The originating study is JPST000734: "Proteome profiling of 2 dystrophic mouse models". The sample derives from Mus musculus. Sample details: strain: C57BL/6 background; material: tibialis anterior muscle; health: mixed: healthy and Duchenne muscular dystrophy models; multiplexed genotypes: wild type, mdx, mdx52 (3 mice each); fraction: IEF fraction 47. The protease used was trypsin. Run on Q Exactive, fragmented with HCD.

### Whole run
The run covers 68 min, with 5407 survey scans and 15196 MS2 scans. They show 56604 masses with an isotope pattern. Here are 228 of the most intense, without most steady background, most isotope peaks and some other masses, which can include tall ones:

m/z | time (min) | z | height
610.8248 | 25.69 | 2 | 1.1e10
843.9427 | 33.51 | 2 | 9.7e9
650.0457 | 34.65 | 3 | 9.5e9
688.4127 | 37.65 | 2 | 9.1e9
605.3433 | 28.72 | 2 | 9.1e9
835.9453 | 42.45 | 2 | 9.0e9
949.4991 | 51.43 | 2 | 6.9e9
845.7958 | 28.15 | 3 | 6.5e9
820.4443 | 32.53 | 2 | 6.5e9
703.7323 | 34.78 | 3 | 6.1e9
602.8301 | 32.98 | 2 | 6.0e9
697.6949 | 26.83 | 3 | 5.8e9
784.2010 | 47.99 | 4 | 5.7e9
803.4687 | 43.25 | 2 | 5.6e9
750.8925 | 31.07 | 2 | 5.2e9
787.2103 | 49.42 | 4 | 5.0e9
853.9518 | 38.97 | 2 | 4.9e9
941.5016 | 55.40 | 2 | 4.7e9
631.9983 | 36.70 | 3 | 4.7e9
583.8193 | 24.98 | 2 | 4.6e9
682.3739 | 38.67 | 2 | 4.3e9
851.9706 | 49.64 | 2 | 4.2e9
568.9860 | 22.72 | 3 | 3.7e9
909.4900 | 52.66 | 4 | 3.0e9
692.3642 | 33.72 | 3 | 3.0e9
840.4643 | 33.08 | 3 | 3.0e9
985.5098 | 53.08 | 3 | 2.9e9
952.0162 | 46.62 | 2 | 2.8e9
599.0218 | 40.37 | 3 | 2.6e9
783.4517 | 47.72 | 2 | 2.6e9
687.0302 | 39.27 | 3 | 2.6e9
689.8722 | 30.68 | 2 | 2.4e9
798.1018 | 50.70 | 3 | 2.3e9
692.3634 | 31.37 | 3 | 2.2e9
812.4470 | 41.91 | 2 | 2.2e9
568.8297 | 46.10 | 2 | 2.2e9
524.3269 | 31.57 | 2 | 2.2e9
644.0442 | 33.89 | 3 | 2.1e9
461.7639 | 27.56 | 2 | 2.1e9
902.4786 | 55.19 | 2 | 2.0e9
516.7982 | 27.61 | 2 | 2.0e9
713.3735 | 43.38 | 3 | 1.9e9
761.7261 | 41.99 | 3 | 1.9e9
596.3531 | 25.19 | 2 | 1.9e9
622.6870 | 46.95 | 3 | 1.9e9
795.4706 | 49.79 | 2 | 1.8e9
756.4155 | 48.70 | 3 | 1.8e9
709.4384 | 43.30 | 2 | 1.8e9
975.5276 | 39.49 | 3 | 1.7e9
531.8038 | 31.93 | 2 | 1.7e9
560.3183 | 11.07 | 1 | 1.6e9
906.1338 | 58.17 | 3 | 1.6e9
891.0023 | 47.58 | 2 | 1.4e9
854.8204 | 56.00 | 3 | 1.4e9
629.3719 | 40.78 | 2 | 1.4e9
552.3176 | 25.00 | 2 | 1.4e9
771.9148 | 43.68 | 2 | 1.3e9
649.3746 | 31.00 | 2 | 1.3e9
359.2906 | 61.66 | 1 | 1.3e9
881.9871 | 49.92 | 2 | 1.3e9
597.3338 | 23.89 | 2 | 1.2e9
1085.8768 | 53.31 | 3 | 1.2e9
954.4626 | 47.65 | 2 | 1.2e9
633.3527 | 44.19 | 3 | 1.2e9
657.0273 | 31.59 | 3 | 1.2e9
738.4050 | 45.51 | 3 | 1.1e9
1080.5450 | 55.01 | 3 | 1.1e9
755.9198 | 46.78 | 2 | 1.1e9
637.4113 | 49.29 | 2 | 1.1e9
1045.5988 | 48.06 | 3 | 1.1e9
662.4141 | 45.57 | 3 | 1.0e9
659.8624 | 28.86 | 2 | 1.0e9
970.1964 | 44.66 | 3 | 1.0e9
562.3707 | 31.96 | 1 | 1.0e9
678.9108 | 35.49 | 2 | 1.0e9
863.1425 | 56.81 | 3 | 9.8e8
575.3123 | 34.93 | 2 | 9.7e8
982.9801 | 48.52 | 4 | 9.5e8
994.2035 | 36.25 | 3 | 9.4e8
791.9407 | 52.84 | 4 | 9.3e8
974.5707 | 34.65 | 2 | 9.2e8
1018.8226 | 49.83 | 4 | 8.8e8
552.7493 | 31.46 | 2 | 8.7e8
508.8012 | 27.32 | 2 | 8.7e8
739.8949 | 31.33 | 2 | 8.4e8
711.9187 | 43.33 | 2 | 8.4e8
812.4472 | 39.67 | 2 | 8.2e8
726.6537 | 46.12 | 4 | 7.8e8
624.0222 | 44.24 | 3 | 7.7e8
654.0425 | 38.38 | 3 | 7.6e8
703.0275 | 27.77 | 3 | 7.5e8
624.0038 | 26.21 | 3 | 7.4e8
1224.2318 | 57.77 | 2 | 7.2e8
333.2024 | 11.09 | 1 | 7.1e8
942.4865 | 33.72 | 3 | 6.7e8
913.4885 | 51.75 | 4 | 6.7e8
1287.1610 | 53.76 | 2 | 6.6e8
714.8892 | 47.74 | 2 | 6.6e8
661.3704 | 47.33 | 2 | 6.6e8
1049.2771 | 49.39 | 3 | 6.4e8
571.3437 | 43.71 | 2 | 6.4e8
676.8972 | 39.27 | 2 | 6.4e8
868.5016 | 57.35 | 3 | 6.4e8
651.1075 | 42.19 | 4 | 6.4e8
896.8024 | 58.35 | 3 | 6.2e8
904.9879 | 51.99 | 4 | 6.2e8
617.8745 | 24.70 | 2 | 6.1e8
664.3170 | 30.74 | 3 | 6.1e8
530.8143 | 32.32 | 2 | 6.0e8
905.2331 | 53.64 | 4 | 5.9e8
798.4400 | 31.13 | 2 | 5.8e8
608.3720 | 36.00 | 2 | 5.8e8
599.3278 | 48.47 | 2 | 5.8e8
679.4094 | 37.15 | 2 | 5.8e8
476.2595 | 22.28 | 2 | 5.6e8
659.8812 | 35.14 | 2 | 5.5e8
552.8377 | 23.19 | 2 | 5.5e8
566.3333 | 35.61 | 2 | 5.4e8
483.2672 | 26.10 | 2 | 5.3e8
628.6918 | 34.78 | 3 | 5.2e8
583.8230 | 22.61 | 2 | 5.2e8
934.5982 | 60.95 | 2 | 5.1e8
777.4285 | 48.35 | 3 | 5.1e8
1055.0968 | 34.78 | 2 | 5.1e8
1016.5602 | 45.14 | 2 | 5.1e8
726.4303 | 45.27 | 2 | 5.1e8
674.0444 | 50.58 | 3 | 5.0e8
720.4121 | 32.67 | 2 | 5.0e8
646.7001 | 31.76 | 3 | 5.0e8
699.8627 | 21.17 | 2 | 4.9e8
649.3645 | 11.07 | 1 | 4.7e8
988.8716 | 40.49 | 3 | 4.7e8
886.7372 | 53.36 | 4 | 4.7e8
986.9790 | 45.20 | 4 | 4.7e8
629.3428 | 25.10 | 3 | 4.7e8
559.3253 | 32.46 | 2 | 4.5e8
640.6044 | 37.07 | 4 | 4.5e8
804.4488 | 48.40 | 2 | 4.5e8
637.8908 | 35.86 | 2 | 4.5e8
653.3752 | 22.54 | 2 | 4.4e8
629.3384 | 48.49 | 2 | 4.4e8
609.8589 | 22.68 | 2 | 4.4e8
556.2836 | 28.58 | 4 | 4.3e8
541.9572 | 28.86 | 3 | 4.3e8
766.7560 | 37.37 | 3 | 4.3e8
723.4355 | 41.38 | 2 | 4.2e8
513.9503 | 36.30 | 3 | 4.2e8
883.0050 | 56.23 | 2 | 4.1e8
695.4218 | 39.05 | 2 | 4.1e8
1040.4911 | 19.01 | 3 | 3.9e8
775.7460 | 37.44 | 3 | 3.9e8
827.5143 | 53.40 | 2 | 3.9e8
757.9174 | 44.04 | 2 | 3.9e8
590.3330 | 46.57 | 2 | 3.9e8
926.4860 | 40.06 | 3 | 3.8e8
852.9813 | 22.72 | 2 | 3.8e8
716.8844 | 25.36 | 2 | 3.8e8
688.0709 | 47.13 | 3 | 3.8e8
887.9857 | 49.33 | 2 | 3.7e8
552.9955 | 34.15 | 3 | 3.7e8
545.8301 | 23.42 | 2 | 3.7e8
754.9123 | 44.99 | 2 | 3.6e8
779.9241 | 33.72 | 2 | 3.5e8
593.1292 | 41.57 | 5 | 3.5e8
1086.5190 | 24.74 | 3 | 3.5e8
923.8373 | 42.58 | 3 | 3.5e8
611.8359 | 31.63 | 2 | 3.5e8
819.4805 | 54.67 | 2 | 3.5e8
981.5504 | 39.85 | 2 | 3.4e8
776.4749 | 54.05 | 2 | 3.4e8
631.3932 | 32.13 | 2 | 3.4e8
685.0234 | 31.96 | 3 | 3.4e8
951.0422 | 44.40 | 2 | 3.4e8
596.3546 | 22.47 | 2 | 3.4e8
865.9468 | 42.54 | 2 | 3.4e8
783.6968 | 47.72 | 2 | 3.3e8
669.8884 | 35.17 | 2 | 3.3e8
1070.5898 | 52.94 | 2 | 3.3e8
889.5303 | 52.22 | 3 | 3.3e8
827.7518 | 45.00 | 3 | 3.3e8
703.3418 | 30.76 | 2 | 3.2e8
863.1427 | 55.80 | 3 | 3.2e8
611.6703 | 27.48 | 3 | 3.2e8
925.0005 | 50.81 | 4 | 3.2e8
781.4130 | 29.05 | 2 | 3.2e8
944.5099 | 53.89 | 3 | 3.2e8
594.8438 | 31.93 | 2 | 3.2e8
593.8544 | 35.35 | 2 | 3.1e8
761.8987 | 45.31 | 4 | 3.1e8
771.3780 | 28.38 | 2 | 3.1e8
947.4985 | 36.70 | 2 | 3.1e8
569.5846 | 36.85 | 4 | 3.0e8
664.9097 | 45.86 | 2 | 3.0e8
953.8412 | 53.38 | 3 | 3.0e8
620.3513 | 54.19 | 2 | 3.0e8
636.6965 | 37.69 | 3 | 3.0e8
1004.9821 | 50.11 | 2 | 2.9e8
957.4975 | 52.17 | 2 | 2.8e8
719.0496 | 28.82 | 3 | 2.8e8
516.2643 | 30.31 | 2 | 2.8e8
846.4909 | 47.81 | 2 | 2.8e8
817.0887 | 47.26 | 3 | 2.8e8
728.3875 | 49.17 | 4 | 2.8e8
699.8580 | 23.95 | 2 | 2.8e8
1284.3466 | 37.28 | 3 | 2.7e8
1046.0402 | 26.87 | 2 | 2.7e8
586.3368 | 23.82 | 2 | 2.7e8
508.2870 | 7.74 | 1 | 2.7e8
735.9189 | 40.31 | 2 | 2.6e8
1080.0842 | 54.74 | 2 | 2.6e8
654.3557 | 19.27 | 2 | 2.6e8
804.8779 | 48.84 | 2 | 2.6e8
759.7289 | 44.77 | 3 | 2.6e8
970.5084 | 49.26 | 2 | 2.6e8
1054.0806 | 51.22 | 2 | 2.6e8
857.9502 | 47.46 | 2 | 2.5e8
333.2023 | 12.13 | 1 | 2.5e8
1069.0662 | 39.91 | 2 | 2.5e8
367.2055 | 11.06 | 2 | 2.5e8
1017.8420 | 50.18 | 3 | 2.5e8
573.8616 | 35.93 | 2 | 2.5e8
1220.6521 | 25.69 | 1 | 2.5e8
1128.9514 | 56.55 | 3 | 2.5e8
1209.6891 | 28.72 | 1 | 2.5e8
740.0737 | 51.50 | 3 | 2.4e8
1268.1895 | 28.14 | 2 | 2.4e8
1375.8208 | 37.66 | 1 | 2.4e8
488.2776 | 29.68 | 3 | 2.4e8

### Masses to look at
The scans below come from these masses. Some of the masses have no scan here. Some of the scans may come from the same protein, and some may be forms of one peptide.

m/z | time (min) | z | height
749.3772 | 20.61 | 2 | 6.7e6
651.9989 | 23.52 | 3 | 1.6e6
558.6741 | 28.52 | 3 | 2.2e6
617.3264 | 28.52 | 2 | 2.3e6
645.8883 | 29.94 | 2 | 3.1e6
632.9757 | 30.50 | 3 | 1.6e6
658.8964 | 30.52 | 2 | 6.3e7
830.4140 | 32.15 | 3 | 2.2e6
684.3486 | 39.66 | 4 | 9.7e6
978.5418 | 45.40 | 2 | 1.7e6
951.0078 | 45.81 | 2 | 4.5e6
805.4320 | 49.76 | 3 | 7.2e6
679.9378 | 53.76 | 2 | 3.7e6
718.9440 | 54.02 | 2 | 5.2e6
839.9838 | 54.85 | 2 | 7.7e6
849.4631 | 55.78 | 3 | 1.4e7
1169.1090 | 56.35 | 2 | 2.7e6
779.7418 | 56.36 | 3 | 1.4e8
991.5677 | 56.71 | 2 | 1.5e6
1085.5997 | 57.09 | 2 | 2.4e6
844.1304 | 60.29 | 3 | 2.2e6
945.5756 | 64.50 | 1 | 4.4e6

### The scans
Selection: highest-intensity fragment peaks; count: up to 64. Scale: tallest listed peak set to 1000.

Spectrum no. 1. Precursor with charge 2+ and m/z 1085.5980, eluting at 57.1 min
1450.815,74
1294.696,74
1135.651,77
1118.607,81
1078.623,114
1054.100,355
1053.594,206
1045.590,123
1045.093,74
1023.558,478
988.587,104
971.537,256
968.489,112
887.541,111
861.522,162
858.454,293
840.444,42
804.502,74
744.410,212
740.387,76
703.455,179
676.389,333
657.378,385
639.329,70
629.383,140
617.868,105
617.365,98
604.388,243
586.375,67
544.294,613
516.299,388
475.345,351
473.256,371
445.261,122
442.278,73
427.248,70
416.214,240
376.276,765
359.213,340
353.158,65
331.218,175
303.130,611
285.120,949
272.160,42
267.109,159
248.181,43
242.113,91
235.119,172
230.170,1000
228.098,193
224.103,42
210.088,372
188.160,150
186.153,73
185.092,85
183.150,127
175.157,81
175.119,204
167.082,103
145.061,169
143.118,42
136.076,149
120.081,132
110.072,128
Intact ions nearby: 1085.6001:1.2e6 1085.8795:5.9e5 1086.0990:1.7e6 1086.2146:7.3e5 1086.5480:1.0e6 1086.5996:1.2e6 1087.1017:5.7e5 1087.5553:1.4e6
Peak identities:
* 376.276 = y1 +K[TMT6plex]
* 475.345 = y2 +V
* 604.388 = y3 +E
* 703.455 = y4 +V
* 804.502 = y5 +T
* 359.213 = b1 +[TMT6plex]-E
* 473.256 = b2 +N
* 544.294 = b3 +A
* 657.378 = b4 +L
* 744.410 = b5 +S
* 858.454 = b6 +N
* 971.537 = b7 +L
* 1118.607 = b8 +F
* 586.375 = y3-H2O
* 887.541 = y6-CH4SO
* 988.587 = y7-CH4SO
* 1135.651 = y8-CH4SO
* 840.444 = b6-H2O
* 331.218 = a1
* 445.261 = a2
* 516.299 = a3
* 629.383 = a4
* 1053.594 = p-CH4SO 2+
* 272.160 = int. ALS
* 120.081 = Imm-F
* 230.170 = cleaved tag
* 1054.100 = p-CH4SO 2+ iso1
Peptide candidates:
- [TMT6plex]-ENALSNLFTM[Oxidation]TVEVK[TMT6plex]	almost certain, 99%
Source protein: Transmembrane protein 87A (Tmem87a, Q8BXN9)

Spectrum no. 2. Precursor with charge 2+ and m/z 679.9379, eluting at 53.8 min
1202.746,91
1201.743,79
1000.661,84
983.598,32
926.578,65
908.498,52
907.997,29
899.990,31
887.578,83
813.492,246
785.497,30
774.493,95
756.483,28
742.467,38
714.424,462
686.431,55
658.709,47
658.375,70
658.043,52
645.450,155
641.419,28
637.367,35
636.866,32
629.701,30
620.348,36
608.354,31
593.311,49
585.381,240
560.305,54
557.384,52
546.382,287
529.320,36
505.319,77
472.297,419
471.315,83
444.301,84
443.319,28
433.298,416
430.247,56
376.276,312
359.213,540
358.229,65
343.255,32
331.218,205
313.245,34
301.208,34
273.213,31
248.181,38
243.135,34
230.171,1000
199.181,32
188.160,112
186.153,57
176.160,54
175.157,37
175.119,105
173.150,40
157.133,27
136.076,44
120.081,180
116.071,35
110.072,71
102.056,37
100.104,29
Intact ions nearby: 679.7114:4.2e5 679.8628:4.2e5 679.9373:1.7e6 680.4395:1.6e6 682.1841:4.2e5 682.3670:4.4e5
Peak identities:
* 376.276 = y1 +K[TMT6plex]
* 433.298 = y2 +G
* 546.382 = y3 +I
* 645.450 = y4 +V
* 774.493 = y5 +E
* 887.578 = y6 +L
* 1000.661 = y7 +L
* 359.213 = b1 +[TMT6plex]-E
* 472.297 = b2 +L
* 585.381 = b3 +L
* 714.424 = b4 +E
* 813.492 = b5 +V
* 926.578 = b6 +I
* 983.598 = b7 +G
* 756.483 = y5-H2O
* 331.218 = a1
* 444.301 = a2
* 557.384 = a3
* 686.431 = a4
* 785.497 = a5
* 243.135 = int. LE
* 102.056 = Imm-E
* 230.171 = cleaved tag
Peptide candidates:
- [TMT6plex]-ELLEVIGK[TMT6plex]	almost certain, 99%
Source protein: Ankyrin repeat and MYND domain-containing protein 2 (Ankmy2, Q3TPE9)

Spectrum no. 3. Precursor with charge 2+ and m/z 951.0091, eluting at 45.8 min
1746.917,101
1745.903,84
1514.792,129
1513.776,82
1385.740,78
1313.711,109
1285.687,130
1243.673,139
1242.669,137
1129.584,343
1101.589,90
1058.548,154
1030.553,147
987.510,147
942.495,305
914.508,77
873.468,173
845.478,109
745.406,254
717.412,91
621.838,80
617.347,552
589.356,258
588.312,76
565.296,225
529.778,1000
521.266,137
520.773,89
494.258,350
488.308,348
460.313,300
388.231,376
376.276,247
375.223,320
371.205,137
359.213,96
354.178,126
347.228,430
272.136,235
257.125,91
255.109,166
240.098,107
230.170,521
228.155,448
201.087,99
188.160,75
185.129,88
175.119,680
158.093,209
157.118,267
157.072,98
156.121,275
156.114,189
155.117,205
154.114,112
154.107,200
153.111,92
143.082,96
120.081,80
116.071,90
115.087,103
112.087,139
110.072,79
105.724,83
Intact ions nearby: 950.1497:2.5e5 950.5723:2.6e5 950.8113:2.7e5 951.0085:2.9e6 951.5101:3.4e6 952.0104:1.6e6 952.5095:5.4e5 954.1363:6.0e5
Peak identities: none made
Peptide candidates: unidentified

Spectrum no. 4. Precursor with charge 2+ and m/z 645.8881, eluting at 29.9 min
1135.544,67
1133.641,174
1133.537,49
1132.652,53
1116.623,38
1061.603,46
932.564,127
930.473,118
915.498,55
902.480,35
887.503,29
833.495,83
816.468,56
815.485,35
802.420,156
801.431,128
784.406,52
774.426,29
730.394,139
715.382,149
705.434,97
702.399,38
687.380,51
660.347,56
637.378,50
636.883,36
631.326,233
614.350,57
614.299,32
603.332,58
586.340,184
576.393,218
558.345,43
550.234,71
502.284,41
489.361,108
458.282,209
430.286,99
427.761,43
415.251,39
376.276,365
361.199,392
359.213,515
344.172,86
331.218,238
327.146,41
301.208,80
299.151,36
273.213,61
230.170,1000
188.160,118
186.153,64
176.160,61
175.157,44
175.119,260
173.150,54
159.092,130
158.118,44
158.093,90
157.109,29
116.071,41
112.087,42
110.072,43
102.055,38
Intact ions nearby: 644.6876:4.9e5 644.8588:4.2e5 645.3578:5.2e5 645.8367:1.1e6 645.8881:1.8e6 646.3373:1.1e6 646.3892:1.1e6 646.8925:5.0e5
Peak identities:
* 376.276 = y1 +K[TMT6plex]
* 489.361 = y2 +L
* 576.393 = y3 +S
* 705.434 = y4 +E
* 833.495 = y5 +Q
* 932.564 = y6 +V
* 359.213 = b1 +[TMT6plex]-E
* 458.282 = b2 +V
* 586.340 = b3 +Q
* 715.382 = b4 +E
* 802.420 = b5 +S
* 915.498 = b6 +L
* 815.485 = y5-H2O
* 816.468 = y5-NH3
* 784.406 = b5-H2O
* 331.218 = a1
* 430.286 = a2
* 558.345 = a3
* 887.503 = a6
* 636.883 = p-H2O 2+
* 637.378 = p-NH3 2+
* 102.055 = Imm-E
* 230.170 = cleaved tag
Peptide candidates:
- [TMT6plex]-EVQESLK[TMT6plex]	almost certain, 99%
Source protein: Histone-lysine N-methyltransferase SMYD3 (Smyd3, Q9CWR2)

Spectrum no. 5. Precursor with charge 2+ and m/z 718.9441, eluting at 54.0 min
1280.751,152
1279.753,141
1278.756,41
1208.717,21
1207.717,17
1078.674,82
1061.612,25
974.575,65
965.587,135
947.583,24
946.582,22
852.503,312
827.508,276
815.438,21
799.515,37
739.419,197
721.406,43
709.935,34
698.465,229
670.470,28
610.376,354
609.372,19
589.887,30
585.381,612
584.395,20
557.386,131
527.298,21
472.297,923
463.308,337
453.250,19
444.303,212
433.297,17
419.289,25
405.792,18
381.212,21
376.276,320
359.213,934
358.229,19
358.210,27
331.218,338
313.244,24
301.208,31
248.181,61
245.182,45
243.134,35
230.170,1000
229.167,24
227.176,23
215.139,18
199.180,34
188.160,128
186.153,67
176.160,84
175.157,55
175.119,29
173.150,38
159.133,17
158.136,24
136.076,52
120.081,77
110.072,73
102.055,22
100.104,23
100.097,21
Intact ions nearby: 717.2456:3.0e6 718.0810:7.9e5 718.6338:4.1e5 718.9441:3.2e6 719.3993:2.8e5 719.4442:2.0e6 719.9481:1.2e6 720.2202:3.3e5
Peak identities:
* 376.276 = y1 +K[TMT6plex]
* 463.308 = y2 +S
* 610.376 = y3 +F
* 739.419 = y4 +E
* 852.503 = y5 +L
* 965.587 = y6 +I
* 1078.674 = y7 +L
* 359.213 = b1 +[TMT6plex]-E
* 472.297 = b2 +L
* 585.381 = b3 +I
* 698.465 = b4 +L
* 827.508 = b5 +E
* 974.575 = b6 +F
* 1061.612 = b7 +S
* 721.406 = y4-H2O
* 947.583 = y6-H2O
* 331.218 = a1
* 444.303 = a2
* 557.386 = a3
* 670.470 = a4
* 799.515 = a5
* 946.582 = a6
* 709.935 = p-H2O 2+
* 199.180 = int. LI-CO
* 215.139 = int. LE-CO
* 227.176 = int. LI
* 243.134 = int. LE
* 102.055 = Imm-E
* 120.081 = Imm-F
* 230.170 = cleaved tag
Peptide candidates:
- [TMT6plex]-ELILEFSK[TMT6plex]	almost certain, 99%
Source protein: Epidermal growth factor receptor (Egfr, Q01279)

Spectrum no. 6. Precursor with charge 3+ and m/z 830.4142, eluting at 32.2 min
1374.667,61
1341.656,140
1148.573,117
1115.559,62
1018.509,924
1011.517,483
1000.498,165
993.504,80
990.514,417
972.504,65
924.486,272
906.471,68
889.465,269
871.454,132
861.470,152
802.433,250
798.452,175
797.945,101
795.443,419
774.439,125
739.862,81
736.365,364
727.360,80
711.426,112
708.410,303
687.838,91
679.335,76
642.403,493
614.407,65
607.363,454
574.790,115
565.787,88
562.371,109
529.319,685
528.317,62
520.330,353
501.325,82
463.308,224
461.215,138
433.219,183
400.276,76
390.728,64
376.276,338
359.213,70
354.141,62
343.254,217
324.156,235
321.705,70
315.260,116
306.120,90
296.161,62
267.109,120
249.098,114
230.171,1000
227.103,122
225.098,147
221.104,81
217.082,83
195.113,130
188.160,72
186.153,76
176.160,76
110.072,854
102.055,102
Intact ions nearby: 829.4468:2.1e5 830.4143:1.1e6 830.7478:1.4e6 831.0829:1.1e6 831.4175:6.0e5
Peak identities:
* 376.276 = y1 +K[TMT6plex]
* 463.308 = y2 +S
* 520.330 = y3 +G
* 607.363 = y4 +S
* 708.410 = y5 +T
* 795.443 = y6 +S
* 924.486 = y7 +E
* 1011.517 = y8 +S
* 1148.573 = y9 +H
* 574.790 = y9 2+
* 1374.667 = y11 +PE
* 687.838 = y11 2+
* 736.365 = y12 2+ +P
* 343.254 = b1 +[TMT6plex]-L
* 400.276 = b2 +G
* 529.319 = b3 +E
* 642.403 = b4 +L
* 802.433 = b5 +C[Carbamidomethyl]
* 889.465 = b6 +S
* 1018.509 = b7 +E
* 1115.559 = b8 +P
* 1341.656 = b10 +PE
* 739.862 = b11 2+ +H
* 906.471 = y7-H2O
* 993.504 = y8-H2O
* 565.787 = y9-H2O 2+
* 727.360 = y12-H2O 2+
* 871.454 = b6-H2O
* 1000.498 = b7-H2O
* 315.260 = a1
* 501.325 = a3
* 614.407 = a4
* 774.439 = a5
* 861.470 = a6
* 990.514 = a7
* 195.113 = int. PP
* 217.082 = int. SE
* 225.098 = int. HS
* 227.103 = int. EP
* 249.098 = int. EH-H2O
* 267.109 = int. EH
* 324.156 = int. EPP
* 354.141 = int. EHS
* 461.215 = int. PPEH
* 102.055 = Imm-E
* 110.072 = Imm-H
* 230.171 = cleaved tag
Peptide candidates:
- [TMT6plex]-LGELC[Carbamidomethyl]SEPPEHSESTSGSK[TMT6plex]	almost certain, 99%
Source protein: Dystonin (Dst, Q91ZU6)

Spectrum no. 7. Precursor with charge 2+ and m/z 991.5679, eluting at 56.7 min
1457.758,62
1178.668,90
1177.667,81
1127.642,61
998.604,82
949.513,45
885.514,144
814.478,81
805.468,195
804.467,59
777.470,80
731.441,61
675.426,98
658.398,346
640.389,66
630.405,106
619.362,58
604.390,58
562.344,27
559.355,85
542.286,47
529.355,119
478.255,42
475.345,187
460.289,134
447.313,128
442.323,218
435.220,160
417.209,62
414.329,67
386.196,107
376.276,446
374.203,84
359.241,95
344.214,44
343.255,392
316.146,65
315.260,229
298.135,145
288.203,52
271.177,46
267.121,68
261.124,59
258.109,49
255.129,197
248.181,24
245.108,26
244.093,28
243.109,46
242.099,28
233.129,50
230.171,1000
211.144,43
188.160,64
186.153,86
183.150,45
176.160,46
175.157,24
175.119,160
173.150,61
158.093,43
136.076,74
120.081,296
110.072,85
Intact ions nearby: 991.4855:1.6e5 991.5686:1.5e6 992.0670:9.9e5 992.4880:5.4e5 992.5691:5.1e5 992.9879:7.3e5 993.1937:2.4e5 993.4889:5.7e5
Peak identities:
* 376.276 = y1 +K[TMT6plex]
* 475.345 = y2 +V
* 604.390 = y3 +E
* 675.426 = y4 +A
* 804.467 = y5 +E
* 1177.667 = y8 +PYI
* 343.255 = b1 +[TMT6plex]-L
* 442.323 = b2 +V
* 529.355 = b3 +S
* 658.398 = b4 +E
* 805.468 = b5 +F
* 1178.668 = b8 +PYI
* 640.389 = b4-H2O
* 315.260 = a1
* 414.329 = a2
* 630.405 = a4
* 777.470 = a5
* 233.129 = int. PY-CO
* 261.124 = int. PY
* 120.081 = Imm-F
* 136.076 = Imm-Y
* 230.171 = cleaved tag
Peptide candidates:
- [TMT6plex]-LVSEFPYIEAEVK[TMT6plex]	almost certain, 99%
Source protein: Glycerol-3-phosphate dehydrogenase, mitochondrial (Gpd2, Q64521)

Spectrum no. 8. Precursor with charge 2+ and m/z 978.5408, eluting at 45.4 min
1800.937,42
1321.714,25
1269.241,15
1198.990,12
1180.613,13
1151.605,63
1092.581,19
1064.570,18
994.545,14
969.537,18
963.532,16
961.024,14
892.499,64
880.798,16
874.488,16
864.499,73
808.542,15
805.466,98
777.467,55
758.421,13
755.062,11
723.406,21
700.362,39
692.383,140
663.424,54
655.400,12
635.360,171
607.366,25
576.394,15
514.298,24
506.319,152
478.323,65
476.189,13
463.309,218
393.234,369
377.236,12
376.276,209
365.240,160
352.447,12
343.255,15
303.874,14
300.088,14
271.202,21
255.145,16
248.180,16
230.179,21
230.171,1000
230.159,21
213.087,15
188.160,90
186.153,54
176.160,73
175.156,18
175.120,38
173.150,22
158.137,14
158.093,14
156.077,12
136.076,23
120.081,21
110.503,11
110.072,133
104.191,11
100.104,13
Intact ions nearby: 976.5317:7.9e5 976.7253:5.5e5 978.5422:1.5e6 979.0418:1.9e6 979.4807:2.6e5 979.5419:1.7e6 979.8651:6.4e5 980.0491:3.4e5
Peak identities:
* 376.276 = y1 +K[TMT6plex]
* 463.309 = y2 +S
* 576.394 = y3 +I
* 663.424 = y4 +S
* 777.467 = y5 +N
* 864.499 = y6 +S
* 1064.570 = y8 +AE
* 1151.605 = y9 +S
* 1321.714 = y11 +GL
* 393.234 = b1 +[TMT6plex]-Y
* 506.319 = b2 +I
* 635.360 = b3 +E
* 692.383 = b4 +G
* 805.466 = b5 +L
* 892.499 = b6 +S
* 963.532 = b7 +A
* 1092.581 = b8 +E
* 874.488 = b6-H2O
* 365.240 = a1
* 478.323 = a2
* 607.366 = a3
* 969.537 = p-H2O 2+
* 136.076 = Imm-Y
* 230.171 = cleaved tag
Peptide candidates:
- [TMT6plex]-YIEGLSAESNSISK[TMT6plex]	almost certain, 99%
Source protein: Protein polybromo-1 (Pbrm1, Q8BSQ9)

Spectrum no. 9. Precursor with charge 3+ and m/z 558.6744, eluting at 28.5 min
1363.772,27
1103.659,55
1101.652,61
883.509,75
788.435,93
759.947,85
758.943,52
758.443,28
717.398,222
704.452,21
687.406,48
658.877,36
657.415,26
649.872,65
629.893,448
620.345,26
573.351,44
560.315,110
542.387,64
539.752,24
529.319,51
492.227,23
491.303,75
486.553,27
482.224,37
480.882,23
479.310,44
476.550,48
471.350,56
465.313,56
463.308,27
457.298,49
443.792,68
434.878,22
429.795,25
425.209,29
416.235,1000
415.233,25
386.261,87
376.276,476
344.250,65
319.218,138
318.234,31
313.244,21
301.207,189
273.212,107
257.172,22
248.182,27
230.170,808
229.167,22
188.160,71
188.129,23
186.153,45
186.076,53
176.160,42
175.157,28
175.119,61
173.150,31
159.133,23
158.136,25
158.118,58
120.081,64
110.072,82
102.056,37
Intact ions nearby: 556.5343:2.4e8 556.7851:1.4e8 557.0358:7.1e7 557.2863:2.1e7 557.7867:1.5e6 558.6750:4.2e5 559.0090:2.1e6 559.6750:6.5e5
Peak identities:
* 376.276 = y1 +K[TMT6plex]
* 491.303 = y2 +D
* 620.345 = y3 +E
* 717.398 = y4 +P
* 788.435 = y5 +A
* 573.351 = y6 2+ +K[TMT6plex]
* 629.893 = y7 2+ +I
* 687.406 = y8 2+ +D
* 301.207 = b1 +[TMT6plex]-A
* 416.235 = b2 +D
* 529.319 = b3 +I
* 443.792 = b4 2+ +K[TMT6plex]
* 479.310 = b5 2+ +A
* 649.872 = b8 2+ +PED
* 273.212 = a1
* 471.350 = int. IK[TMT6plex]
* 542.387 = int. IK[TMT6plex]A
* 657.415 = int. DIK[TMT6plex]A
* 102.056 = Imm-E
* 230.170 = cleaved tag
Peptide candidates:
- [TMT6plex]-ADIK[TMT6plex]APEDK[TMT6plex]	almost certain, 99%
Source protein: ATP synthase F(1) complex subunit gamma, mitochondrial (Atp5f1c, Q91VR2)

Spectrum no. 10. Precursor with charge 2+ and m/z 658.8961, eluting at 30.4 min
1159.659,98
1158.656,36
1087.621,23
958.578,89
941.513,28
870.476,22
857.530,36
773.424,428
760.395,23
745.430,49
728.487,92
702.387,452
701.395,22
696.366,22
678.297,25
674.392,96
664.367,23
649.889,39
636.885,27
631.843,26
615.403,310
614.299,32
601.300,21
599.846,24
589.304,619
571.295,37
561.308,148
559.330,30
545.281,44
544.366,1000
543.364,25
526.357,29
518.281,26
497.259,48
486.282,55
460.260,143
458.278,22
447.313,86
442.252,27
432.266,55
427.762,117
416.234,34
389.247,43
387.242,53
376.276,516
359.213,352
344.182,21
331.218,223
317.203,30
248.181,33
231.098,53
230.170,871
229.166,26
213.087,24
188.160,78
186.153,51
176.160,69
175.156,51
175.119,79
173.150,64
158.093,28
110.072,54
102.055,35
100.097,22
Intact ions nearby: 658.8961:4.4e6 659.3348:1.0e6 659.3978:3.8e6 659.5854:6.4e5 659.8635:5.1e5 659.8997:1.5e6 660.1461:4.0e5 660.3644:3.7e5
Peak identities:
* 376.276 = y1 +K[TMT6plex]
* 447.313 = y2 +A
* 544.366 = y3 +P
* 615.403 = y4 +A
* 728.487 = y5 +L
* 857.530 = y6 +E
* 958.578 = y7 +T
* 359.213 = b1 +[TMT6plex]-E
* 460.260 = b2 +T
* 589.304 = b3 +E
* 702.387 = b4 +L
* 773.424 = b5 +A
* 870.476 = b6 +P
* 941.513 = b7 +A
* 526.357 = y3-H2O
* 442.252 = b2-H2O
* 571.295 = b3-H2O
* 331.218 = a1
* 432.266 = a2
* 561.308 = a3
* 674.392 = a4
* 745.430 = a5
* 649.889 = p-H2O 2+
* 213.087 = int. TE-H2O
* 231.098 = int. TE
* 344.182 = int. TEL
* 102.055 = Imm-E
* 230.170 = cleaved tag
Peptide candidates:
- [TMT6plex]-ETELAPAK[TMT6plex]	almost certain, 99%
Source protein: Microtubule-associated protein 4 (Map4, P27546)

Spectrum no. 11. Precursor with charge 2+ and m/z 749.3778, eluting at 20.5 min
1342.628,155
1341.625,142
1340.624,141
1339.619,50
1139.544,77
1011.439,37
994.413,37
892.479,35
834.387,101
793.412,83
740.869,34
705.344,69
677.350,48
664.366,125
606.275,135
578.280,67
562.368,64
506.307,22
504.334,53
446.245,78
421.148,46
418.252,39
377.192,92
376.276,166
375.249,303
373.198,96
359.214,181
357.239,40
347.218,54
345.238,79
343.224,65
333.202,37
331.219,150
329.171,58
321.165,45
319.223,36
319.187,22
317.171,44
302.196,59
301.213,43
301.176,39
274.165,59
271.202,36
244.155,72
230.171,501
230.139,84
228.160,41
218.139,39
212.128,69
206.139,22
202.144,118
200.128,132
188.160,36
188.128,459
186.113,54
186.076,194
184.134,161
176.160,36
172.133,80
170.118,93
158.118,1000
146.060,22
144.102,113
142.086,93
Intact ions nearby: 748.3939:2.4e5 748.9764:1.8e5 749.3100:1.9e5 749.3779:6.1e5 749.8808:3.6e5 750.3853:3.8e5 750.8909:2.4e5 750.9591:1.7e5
Peak identities:
* 376.276 = y1 +K[TMT6plex]
* 504.334 = y2 +Q
* 664.366 = y3 +C[Carbamidomethyl]
* 793.412 = y4 +E
* 892.479 = y5 +V
* 1139.544 = y7 +SC[Carbamidomethyl]
* 359.214 = b1 +[TMT6plex]-E
* 446.245 = b2 +S
* 606.275 = b3 +C[Carbamidomethyl]
* 705.344 = b4 +V
* 834.387 = b5 +E
* 994.413 = b6 +C[Carbamidomethyl]
* 331.219 = a1
* 418.252 = a2
* 578.280 = a3
* 677.350 = a4
* 740.869 = p-NH3 2+
* 230.171 = cleaved tag
Peptide candidates:
- [TMT6plex]-ESC[Carbamidomethyl]VEC[Carbamidomethyl]QK[TMT6plex]	almost certain, 99%
Source protein: LIM domain and actin-binding protein 1 (Lima1, Q9ERG0)

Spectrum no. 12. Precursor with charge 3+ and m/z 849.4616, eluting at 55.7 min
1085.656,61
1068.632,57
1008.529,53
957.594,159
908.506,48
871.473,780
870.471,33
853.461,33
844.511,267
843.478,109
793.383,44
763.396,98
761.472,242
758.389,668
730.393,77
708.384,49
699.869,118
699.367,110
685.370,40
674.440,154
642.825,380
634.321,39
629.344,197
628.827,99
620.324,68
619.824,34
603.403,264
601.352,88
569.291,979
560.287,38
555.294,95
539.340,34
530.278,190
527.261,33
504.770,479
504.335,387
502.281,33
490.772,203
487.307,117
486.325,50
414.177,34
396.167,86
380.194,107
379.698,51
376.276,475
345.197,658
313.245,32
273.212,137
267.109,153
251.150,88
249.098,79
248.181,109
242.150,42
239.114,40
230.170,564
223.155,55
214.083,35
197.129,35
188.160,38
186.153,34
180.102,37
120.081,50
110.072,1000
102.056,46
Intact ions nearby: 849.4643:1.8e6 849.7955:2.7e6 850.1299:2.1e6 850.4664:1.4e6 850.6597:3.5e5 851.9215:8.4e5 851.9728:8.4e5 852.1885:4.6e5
Peak identities:
* 376.276 = y1 +K[TMT6plex]
* 504.335 = y2 +Q
* 603.403 = y3 +V
* 674.440 = y4 +A
* 761.472 = y5 +S
* 908.506 = y6 +M[Oxidation]
* 345.197 = b1 +[TMT6plex]-N[Deamidated]
* 530.278 = b3 +GQ
* 629.344 = b4 +V
* 758.389 = b5 +E
* 871.473 = b6 +L
* 1008.529 = b7 +H
* 504.770 = b7 2+
* 569.291 = b8 2+ +E
* 642.825 = b9 2+ +F
* 699.367 = b10 2+ +L
* 763.396 = b11 2+ +Q
* 486.325 = y2-H2O
* 487.307 = y2-NH3
* 844.511 = y6-CH4SO
* 957.594 = y7-CH4SO
* 1085.656 = y8-CH4SO
* 853.461 = b6-H2O
* 560.287 = b8-H2O 2+
* 502.281 = a3
* 601.352 = a4
* 730.393 = a5
* 843.478 = a6
* 223.155 = int. LH-CO
* 239.114 = int. HE-CO
* 242.150 = int. LQ
* 249.098 = int. HE-H2O
* 251.150 = int. LH
* 267.109 = int. HE
* 380.194 = int. ELH
* 396.167 = int. HEF-H2O
* 414.177 = int. HEF
* 527.261 = int. LHEF
* 102.056 = Imm-E
* 110.072 = Imm-H
* 120.081 = Imm-F
* 230.170 = cleaved tag
* 699.869 = b10 2+ iso1
Peptide candidates:
- [TMT6plex]-N[Deamidated]GQVELHEFLQLM[Oxidation]SAVQK[TMT6plex]	almost certain, 99%
Source protein: Glycerol-3-phosphate dehydrogenase, mitochondrial (Gpd2, Q64521)

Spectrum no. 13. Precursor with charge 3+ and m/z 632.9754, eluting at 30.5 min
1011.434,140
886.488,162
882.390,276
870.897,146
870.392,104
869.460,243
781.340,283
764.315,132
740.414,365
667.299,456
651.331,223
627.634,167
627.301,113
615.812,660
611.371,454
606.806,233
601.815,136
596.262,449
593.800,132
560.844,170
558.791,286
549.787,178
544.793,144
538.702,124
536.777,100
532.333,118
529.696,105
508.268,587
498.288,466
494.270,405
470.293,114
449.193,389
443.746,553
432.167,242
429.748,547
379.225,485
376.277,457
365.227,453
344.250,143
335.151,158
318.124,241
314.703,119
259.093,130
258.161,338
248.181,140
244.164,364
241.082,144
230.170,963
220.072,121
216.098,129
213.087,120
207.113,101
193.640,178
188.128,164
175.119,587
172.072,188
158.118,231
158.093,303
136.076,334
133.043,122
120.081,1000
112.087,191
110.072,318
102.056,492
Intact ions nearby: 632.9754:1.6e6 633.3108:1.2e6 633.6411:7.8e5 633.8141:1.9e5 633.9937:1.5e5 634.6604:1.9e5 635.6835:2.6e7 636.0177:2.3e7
Peak identities:
* 175.119 = y1 +R
* 335.151 = y2 +C[Carbamidomethyl]
* 449.193 = y3 +N
* 596.262 = y4 +F
* 667.299 = y5 +A
* 781.340 = y6 +N
* 882.390 = y7 +T
* 1011.434 = y8 +E
* 193.640 = b1 2+ +[TMT6plex]-R
* 258.161 = b2 2+ +E
* 314.703 = b3 2+ +L
* 379.225 = b4 2+ +E
* 886.488 = b5 +E
* 443.746 = b5 2+
* 508.268 = b6 2+ +E
* 558.791 = b7 2+ +T
* 615.812 = b8 2+ +N
* 651.331 = b9 2+ +A
* 158.093 = y1-NH3
* 318.124 = y2-NH3
* 432.167 = y3-NH3
* 764.315 = y6-NH3
* 498.288 = b2-NH3
* 611.371 = b3-NH3
* 740.414 = b4-NH3
* 869.460 = b5-NH3
* 549.787 = b7-H2O 2+
* 606.806 = b8-H2O 2+
* 627.301 = p-NH3 3+
* 216.098 = int. TN
* 241.082 = int. EE-H2O
* 259.093 = int. EE
* 102.056 = Imm-E
* 112.087 = Imm-R-NH3
* 120.081 = Imm-F
* 133.043 = Imm-C(cam)
* 230.170 = cleaved tag
* 627.634 = p-NH3 3+ iso1
Peptide candidates:
- [TMT6plex]-RELEEETNAFNC[Carbamidomethyl]R	almost certain, 99%
Source protein: Septin-8 (Septin8, Q8CHH9)

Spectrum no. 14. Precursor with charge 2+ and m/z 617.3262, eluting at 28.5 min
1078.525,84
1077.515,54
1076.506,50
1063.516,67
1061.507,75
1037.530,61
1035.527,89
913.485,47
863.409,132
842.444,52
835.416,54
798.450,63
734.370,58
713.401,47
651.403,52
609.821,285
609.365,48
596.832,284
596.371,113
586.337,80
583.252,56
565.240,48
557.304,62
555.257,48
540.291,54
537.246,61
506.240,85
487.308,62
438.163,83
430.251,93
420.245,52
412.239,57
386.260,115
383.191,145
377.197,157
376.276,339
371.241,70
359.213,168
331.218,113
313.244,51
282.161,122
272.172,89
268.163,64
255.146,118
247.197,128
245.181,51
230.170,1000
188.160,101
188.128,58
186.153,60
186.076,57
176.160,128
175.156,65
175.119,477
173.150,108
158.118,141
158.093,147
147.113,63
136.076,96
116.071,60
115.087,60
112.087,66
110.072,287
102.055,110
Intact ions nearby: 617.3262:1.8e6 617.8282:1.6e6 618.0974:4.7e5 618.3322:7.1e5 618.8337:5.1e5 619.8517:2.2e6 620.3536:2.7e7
Peak identities:
* 175.119 = y1 +R
* 272.172 = y2 +P
* 371.241 = y3 +V
* 420.245 = b1 +[TMT6plex]-W[Trp->Kynurenin]
* 734.370 = b4 +QGE
* 863.409 = b5 +E
* 158.093 = y1-NH3
* 255.146 = y2-NH3
* 835.416 = a5
* 102.055 = Imm-E
* 112.087 = Imm-R-NH3
* 230.170 = cleaved tag
Peptide candidates:
- [TMT6plex]-W[Trp->Kynurenin]QGEEVPR	highly likely, 90%
Source protein: LIM domain and actin-binding protein 1 (Lima1, Q9ERG0)

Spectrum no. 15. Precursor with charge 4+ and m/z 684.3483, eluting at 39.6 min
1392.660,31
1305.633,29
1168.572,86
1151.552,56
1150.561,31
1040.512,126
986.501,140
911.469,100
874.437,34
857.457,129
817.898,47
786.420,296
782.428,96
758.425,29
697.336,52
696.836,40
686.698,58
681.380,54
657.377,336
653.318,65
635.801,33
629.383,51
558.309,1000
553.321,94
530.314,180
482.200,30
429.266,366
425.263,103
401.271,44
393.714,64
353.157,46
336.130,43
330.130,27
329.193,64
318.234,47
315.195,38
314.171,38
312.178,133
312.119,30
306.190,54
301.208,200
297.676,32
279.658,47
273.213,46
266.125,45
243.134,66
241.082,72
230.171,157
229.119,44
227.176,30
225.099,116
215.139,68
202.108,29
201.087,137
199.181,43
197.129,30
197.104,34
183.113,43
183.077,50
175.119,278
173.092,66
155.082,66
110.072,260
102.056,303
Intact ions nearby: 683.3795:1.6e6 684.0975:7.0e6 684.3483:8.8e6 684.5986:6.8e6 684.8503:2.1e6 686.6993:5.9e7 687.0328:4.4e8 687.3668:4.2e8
Peak identities:
* 175.119 = y1 +R
* 312.178 = y2 +H
* 425.263 = y3 +L
* 553.321 = y4 +Q
* 681.380 = y5 +Q
* 782.428 = y6 +T
* 911.469 = y7 +E
* 1040.512 = y8 +E
* 1168.572 = y9 +Q
* 1305.633 = y10 +H
* 653.318 = y10 2+
* 1392.660 = y11 +S
* 696.836 = y11 2+
* 817.898 = y13 2+ +LE
* 874.437 = y14 2+ +L
* 301.208 = b1 +[TMT6plex]-A
* 429.266 = b2 +Q
* 558.309 = b3 +E
* 657.377 = b4 +V
* 786.420 = b5 +E
* 857.457 = b6 +A
* 986.501 = b7 +E
* 1150.561 = y9-H2O
* 1151.552 = y9-NH3
* 273.213 = a1
* 401.271 = a2
* 530.314 = a3
* 629.383 = a4
* 758.425 = a5
* 173.092 = int. EA-CO
* 183.077 = int. EA-H2O
* 197.104 = int. SH-CO
* 199.181 = int. LL-CO
* 201.087 = int. EA
* 215.139 = int. EL-CO
* 225.099 = int. SH
* 227.176 = int. LL
* 229.119 = int. EV
* 243.134 = int. EL
* 266.125 = int. HQ
* 312.119 = int. EAE-H2O
* 314.171 = int. AEL
* 330.130 = int. EAE
* 353.157 = int. SHQ
* 482.200 = int. ESHQ
* 102.056 = Imm-E
* 110.072 = Imm-H
* 230.171 = cleaved tag
* 697.336 = y11 2+ iso1
Peptide candidates:
- [TMT6plex]-AQEVEAELLESHQEETQQLHR isolated at M+1	almost certain, 99%
Source protein: Golgin subfamily A member 4 (Golga4, Q91VW5)

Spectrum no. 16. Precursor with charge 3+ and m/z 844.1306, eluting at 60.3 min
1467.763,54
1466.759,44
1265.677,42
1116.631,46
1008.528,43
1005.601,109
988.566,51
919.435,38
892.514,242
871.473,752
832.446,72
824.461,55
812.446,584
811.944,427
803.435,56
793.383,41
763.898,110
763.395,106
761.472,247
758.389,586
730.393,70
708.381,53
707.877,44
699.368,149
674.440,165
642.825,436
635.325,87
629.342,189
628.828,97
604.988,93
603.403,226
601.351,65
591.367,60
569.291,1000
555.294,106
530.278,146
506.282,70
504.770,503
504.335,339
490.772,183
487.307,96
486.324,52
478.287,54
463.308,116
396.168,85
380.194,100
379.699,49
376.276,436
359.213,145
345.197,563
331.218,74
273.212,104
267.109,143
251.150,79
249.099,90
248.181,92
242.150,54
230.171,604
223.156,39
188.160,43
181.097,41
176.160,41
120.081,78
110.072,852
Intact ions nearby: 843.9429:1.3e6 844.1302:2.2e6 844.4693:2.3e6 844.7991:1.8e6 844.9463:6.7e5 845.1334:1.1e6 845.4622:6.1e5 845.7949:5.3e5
Compared with scan 12, the neutral mass is about 15.99 Da lighter. The peaks in common include that scan's b9 2+, b10 2+, b11 2+, y1, y2, y3, y4 and y5. Moved by the same mass: scan 12's y6 to 892.514.
Peak identities:
* 376.276 = y1 +K[TMT6plex]
* 504.335 = y2 +Q
* 603.403 = y3 +V
* 674.440 = y4 +A
* 761.472 = y5 +S
* 892.514 = y6 +M
* 1005.601 = y7 +L
* 345.197 = b1 +[TMT6plex]-N[Deamidated]
* 530.278 = b3 +GQ
* 629.342 = b4 +V
* 758.389 = b5 +E
* 871.473 = b6 +L
* 1008.528 = b7 +H
* 504.770 = b7 2+
* 569.291 = b8 2+ +E
* 642.825 = b9 2+ +F
* 699.368 = b10 2+ +L
* 763.395 = b11 2+ +Q
* 486.324 = y2-H2O
* 487.307 = y2-NH3
* 988.566 = y7-NH3
* 1116.631 = y8-NH3
* 601.351 = a4
* 730.393 = a5
* 223.156 = int. LH-CO
* 242.150 = int. LQ
* 249.099 = int. HE-H2O
* 251.150 = int. LH
* 267.109 = int. HE
* 380.194 = int. ELH
* 110.072 = Imm-H
* 120.081 = Imm-F
* 230.171 = cleaved tag
* 763.898 = b11 2+ iso1
Peptide candidates:
- [TMT6plex]-N[Deamidated]GQVELHEFLQLMSAVQK[TMT6plex]	almost certain, 99%
Source protein: Glycerol-3-phosphate dehydrogenase, mitochondrial (Gpd2, Q64521)

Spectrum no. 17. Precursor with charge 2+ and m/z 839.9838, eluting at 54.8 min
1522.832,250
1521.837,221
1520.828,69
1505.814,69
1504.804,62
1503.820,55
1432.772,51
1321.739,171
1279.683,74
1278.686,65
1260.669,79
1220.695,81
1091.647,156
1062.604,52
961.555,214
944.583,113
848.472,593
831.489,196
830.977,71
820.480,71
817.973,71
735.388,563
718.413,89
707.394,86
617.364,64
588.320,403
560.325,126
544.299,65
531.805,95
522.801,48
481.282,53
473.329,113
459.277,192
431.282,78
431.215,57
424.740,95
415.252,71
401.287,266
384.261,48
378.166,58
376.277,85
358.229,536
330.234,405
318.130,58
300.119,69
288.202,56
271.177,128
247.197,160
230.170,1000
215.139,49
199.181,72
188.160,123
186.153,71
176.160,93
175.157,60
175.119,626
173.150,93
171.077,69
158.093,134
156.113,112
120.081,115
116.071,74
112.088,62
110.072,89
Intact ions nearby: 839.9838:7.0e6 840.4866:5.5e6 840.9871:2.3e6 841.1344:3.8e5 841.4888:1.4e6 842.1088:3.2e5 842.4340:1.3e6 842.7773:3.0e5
Peak identities:
* 175.119 = y1 +R
* 288.202 = y2 +L
* 401.287 = y3 +I
* 617.364 = y5 +SE
* 718.413 = y6 +T
* 831.489 = y7 +I
* 944.583 = y8 +I
* 1091.647 = y9 +F
* 1220.695 = y10 +E
* 1321.739 = y11 +T
* 358.229 = b1 +[TMT6plex]-Q
* 459.277 = b2 +T
* 588.320 = b3 +E
* 735.388 = b4 +F
* 848.472 = b5 +I
* 961.555 = b6 +I
* 1062.604 = b7 +T
* 1278.686 = b9 +SE
* 158.093 = y1-NH3
* 271.177 = y2-NH3
* 384.261 = y3-NH3
* 1260.669 = b9-H2O
* 330.234 = a1
* 431.282 = a2
* 560.325 = a3
* 707.394 = a4
* 820.480 = a5
* 830.977 = p-H2O 2+
* 215.139 = int. IT
* 300.119 = int. TSE-H2O
* 318.130 = int. TSE
* 378.166 = int. TEF
* 431.215 = int. ITSE
* 112.088 = Imm-R-NH3
* 120.081 = Imm-F
* 230.170 = cleaved tag
* 1279.683 = b9 iso1
Peptide candidates:
- [TMT6plex]-QTEFIITSEILR	almost certain, 99%
Source protein: Tuberin (Tsc2, Q61037)

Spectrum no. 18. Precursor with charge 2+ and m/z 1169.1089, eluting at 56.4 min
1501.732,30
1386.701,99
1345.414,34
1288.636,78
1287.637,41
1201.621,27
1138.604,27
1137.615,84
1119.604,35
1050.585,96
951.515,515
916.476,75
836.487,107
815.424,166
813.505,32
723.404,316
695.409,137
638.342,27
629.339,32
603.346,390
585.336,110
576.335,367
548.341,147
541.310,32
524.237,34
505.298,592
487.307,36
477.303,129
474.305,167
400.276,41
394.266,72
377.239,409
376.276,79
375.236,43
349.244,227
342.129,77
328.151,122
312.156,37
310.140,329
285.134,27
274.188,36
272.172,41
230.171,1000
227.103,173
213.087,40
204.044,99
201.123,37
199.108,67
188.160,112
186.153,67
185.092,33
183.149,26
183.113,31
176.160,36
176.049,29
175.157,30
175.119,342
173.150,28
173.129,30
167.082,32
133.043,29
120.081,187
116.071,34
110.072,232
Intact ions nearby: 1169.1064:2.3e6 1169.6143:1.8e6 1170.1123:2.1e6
Peak identities:
* 175.119 = y1 +R
* 274.188 = y2 +V
* 375.236 = y3 +T
* 474.305 = y4 +V
* 603.346 = y5 +E
* 815.424 = y7 +PD
* 916.476 = y8 +T
* 1287.637 = y11 +SHF
* 1386.701 = y12 +V
* 1501.732 = y13 +D
* 377.239 = b1 +[TMT6plex]-F
* 505.298 = b2 +Q
* 576.335 = b3 +A
* 723.404 = b4 +F
* 836.487 = b5 +L
* 951.515 = b6 +D
* 1050.585 = b7 +V
* 1137.615 = b8 +S
* 585.336 = y5-H2O
* 1119.604 = b8-H2O
* 349.244 = a1
* 477.303 = a2
* 548.341 = a3
* 695.409 = a4
* 173.129 = int. VT-CO
* 183.113 = int. VT-H2O
* 185.092 = int. PD-CO
* 199.108 = int. TP
* 201.123 = int. VT
* 213.087 = int. PD
* 285.134 = int. HF
* 342.129 = int. PDE
* 110.072 = Imm-H
* 120.081 = Imm-F
* 230.171 = cleaved tag
Peptide candidates:
- [TMT6plex]-FQAFLDVSHFTPDEVTVR	almost certain, 99%
Source protein: Heat shock protein beta-2 (Hspb2, Q99PR8)

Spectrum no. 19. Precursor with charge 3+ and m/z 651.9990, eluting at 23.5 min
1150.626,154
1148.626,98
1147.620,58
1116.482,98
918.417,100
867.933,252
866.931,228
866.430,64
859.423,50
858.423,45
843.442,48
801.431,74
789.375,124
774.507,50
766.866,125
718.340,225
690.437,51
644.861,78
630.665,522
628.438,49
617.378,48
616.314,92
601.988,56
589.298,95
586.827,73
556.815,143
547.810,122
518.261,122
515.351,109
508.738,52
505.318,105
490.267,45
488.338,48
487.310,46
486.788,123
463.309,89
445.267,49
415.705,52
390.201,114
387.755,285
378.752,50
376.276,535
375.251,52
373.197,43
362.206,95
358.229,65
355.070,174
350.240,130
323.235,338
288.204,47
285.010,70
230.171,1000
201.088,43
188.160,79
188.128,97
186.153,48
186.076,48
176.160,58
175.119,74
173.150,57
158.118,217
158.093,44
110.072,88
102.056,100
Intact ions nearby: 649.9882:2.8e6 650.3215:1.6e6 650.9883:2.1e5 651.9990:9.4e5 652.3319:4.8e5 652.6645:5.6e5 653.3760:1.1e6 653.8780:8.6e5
Peak identities:
* 376.276 = y1 +K[TMT6plex]
* 323.235 = y3 2+ +IR
* 774.507 = y4 +E
* 387.755 = y4 2+
* 445.267 = y5 2+ +D
* 390.201 = b1 +[TMT6plex]-C[Carbamidomethyl]
* 518.261 = b2 +Q
* 589.298 = b3 +A
* 718.340 = b4 +E
* 789.375 = b5 +A
* 918.417 = b6 +E
* 515.351 = y2-NH3
* 628.438 = y3-NH3
* 378.752 = y4-H2O 2+
* 1116.482 = b8-CH4SO
* 362.206 = a1
* 490.267 = a2
* 630.665 = p-CH4SO 3+
* 102.056 = Imm-E
* 230.171 = cleaved tag
Peptide candidates:
- [TMT6plex]-C[Carbamidomethyl]QAEAEM[Oxidation]DEIRK[TMT6plex]	almost certain, 99%
Source protein: FK506-binding protein 15 (Fkbp15, Q6P9Q6)

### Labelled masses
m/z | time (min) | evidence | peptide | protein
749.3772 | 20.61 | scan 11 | [TMT6plex]-ESC[Carbamidomethyl]VEC[Carbamidomethyl]QK[TMT6plex] | Lima1
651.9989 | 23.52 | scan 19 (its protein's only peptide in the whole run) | [TMT6plex]-C[Carbamidomethyl]QAEAEM[Oxidation]DEIRK[TMT6plex] | Fkbp15 (rests on one peptide)
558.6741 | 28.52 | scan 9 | [TMT6plex]-ADIK[TMT6plex]APEDK[TMT6plex] | Atp5f1c
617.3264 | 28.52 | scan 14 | [TMT6plex]-W[Trp->Kynurenin]QGEEVPR | Lima1
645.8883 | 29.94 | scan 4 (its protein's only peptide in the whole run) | [TMT6plex]-EVQESLK[TMT6plex] | Smyd3 (rests on one peptide)
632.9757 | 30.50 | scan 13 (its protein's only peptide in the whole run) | [TMT6plex]-RELEEETNAFNC[Carbamidomethyl]R | Septin8 (rests on one peptide)
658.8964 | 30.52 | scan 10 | [TMT6plex]-ETELAPAK[TMT6plex] | Map4
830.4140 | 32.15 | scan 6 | [TMT6plex]-LGELC[Carbamidomethyl]SEPPEHSESTSGSK[TMT6plex] | Dst
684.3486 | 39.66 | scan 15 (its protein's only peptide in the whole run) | [TMT6plex]-AQEVEAELLESHQEETQQLHR isolated at M+1 | Golga4 (rests on one peptide)
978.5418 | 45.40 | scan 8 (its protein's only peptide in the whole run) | [TMT6plex]-YIEGLSAESNSISK[TMT6plex] | Pbrm1 (rests on one peptide)
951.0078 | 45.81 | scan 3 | not assigned | -
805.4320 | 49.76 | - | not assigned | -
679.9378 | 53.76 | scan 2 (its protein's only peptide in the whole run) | [TMT6plex]-ELLEVIGK[TMT6plex] | Ankmy2 (rests on one peptide)
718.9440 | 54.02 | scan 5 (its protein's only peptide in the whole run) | [TMT6plex]-ELILEFSK[TMT6plex] | Egfr (rests on one peptide)
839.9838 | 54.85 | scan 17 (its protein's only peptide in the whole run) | [TMT6plex]-QTEFIITSEILR | Tsc2 (rests on one peptide)
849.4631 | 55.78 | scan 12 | [TMT6plex]-N[Deamidated]GQVELHEFLQLM[Oxidation]SAVQK[TMT6plex] | Gpd2
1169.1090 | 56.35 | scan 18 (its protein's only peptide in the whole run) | [TMT6plex]-FQAFLDVSHFTPDEVTVR | Hspb2 (rests on one peptide)
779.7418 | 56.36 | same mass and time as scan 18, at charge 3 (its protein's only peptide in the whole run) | [TMT6plex]-FQAFLDVSHFTPDEVTVR | Hspb2 (rests on one peptide)
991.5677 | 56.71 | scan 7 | [TMT6plex]-LVSEFPYIEAEVK[TMT6plex] | Gpd2
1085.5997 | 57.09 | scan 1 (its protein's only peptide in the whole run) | [TMT6plex]-ENALSNLFTM[Oxidation]TVEVK[TMT6plex] | Tmem87a (rests on one peptide)
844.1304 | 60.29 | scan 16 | [TMT6plex]-N[Deamidated]GQVELHEFLQLMSAVQK[TMT6plex] | Gpd2
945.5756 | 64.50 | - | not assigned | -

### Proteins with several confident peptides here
- Scans 7, 12 and 16: 2 peptides of Glycerol-3-phosphate dehydrogenase, mitochondrial (Gpd2, Q64521). These scans cover residues 526-538 and 676-693 of its 727 residues.
- Scans 11 and 14: 2 peptides of LIM domain and actin-binding protein 1 (Lima1, Q9ERG0). These scans cover residues 386-393 and 652-659 of its 753 residues.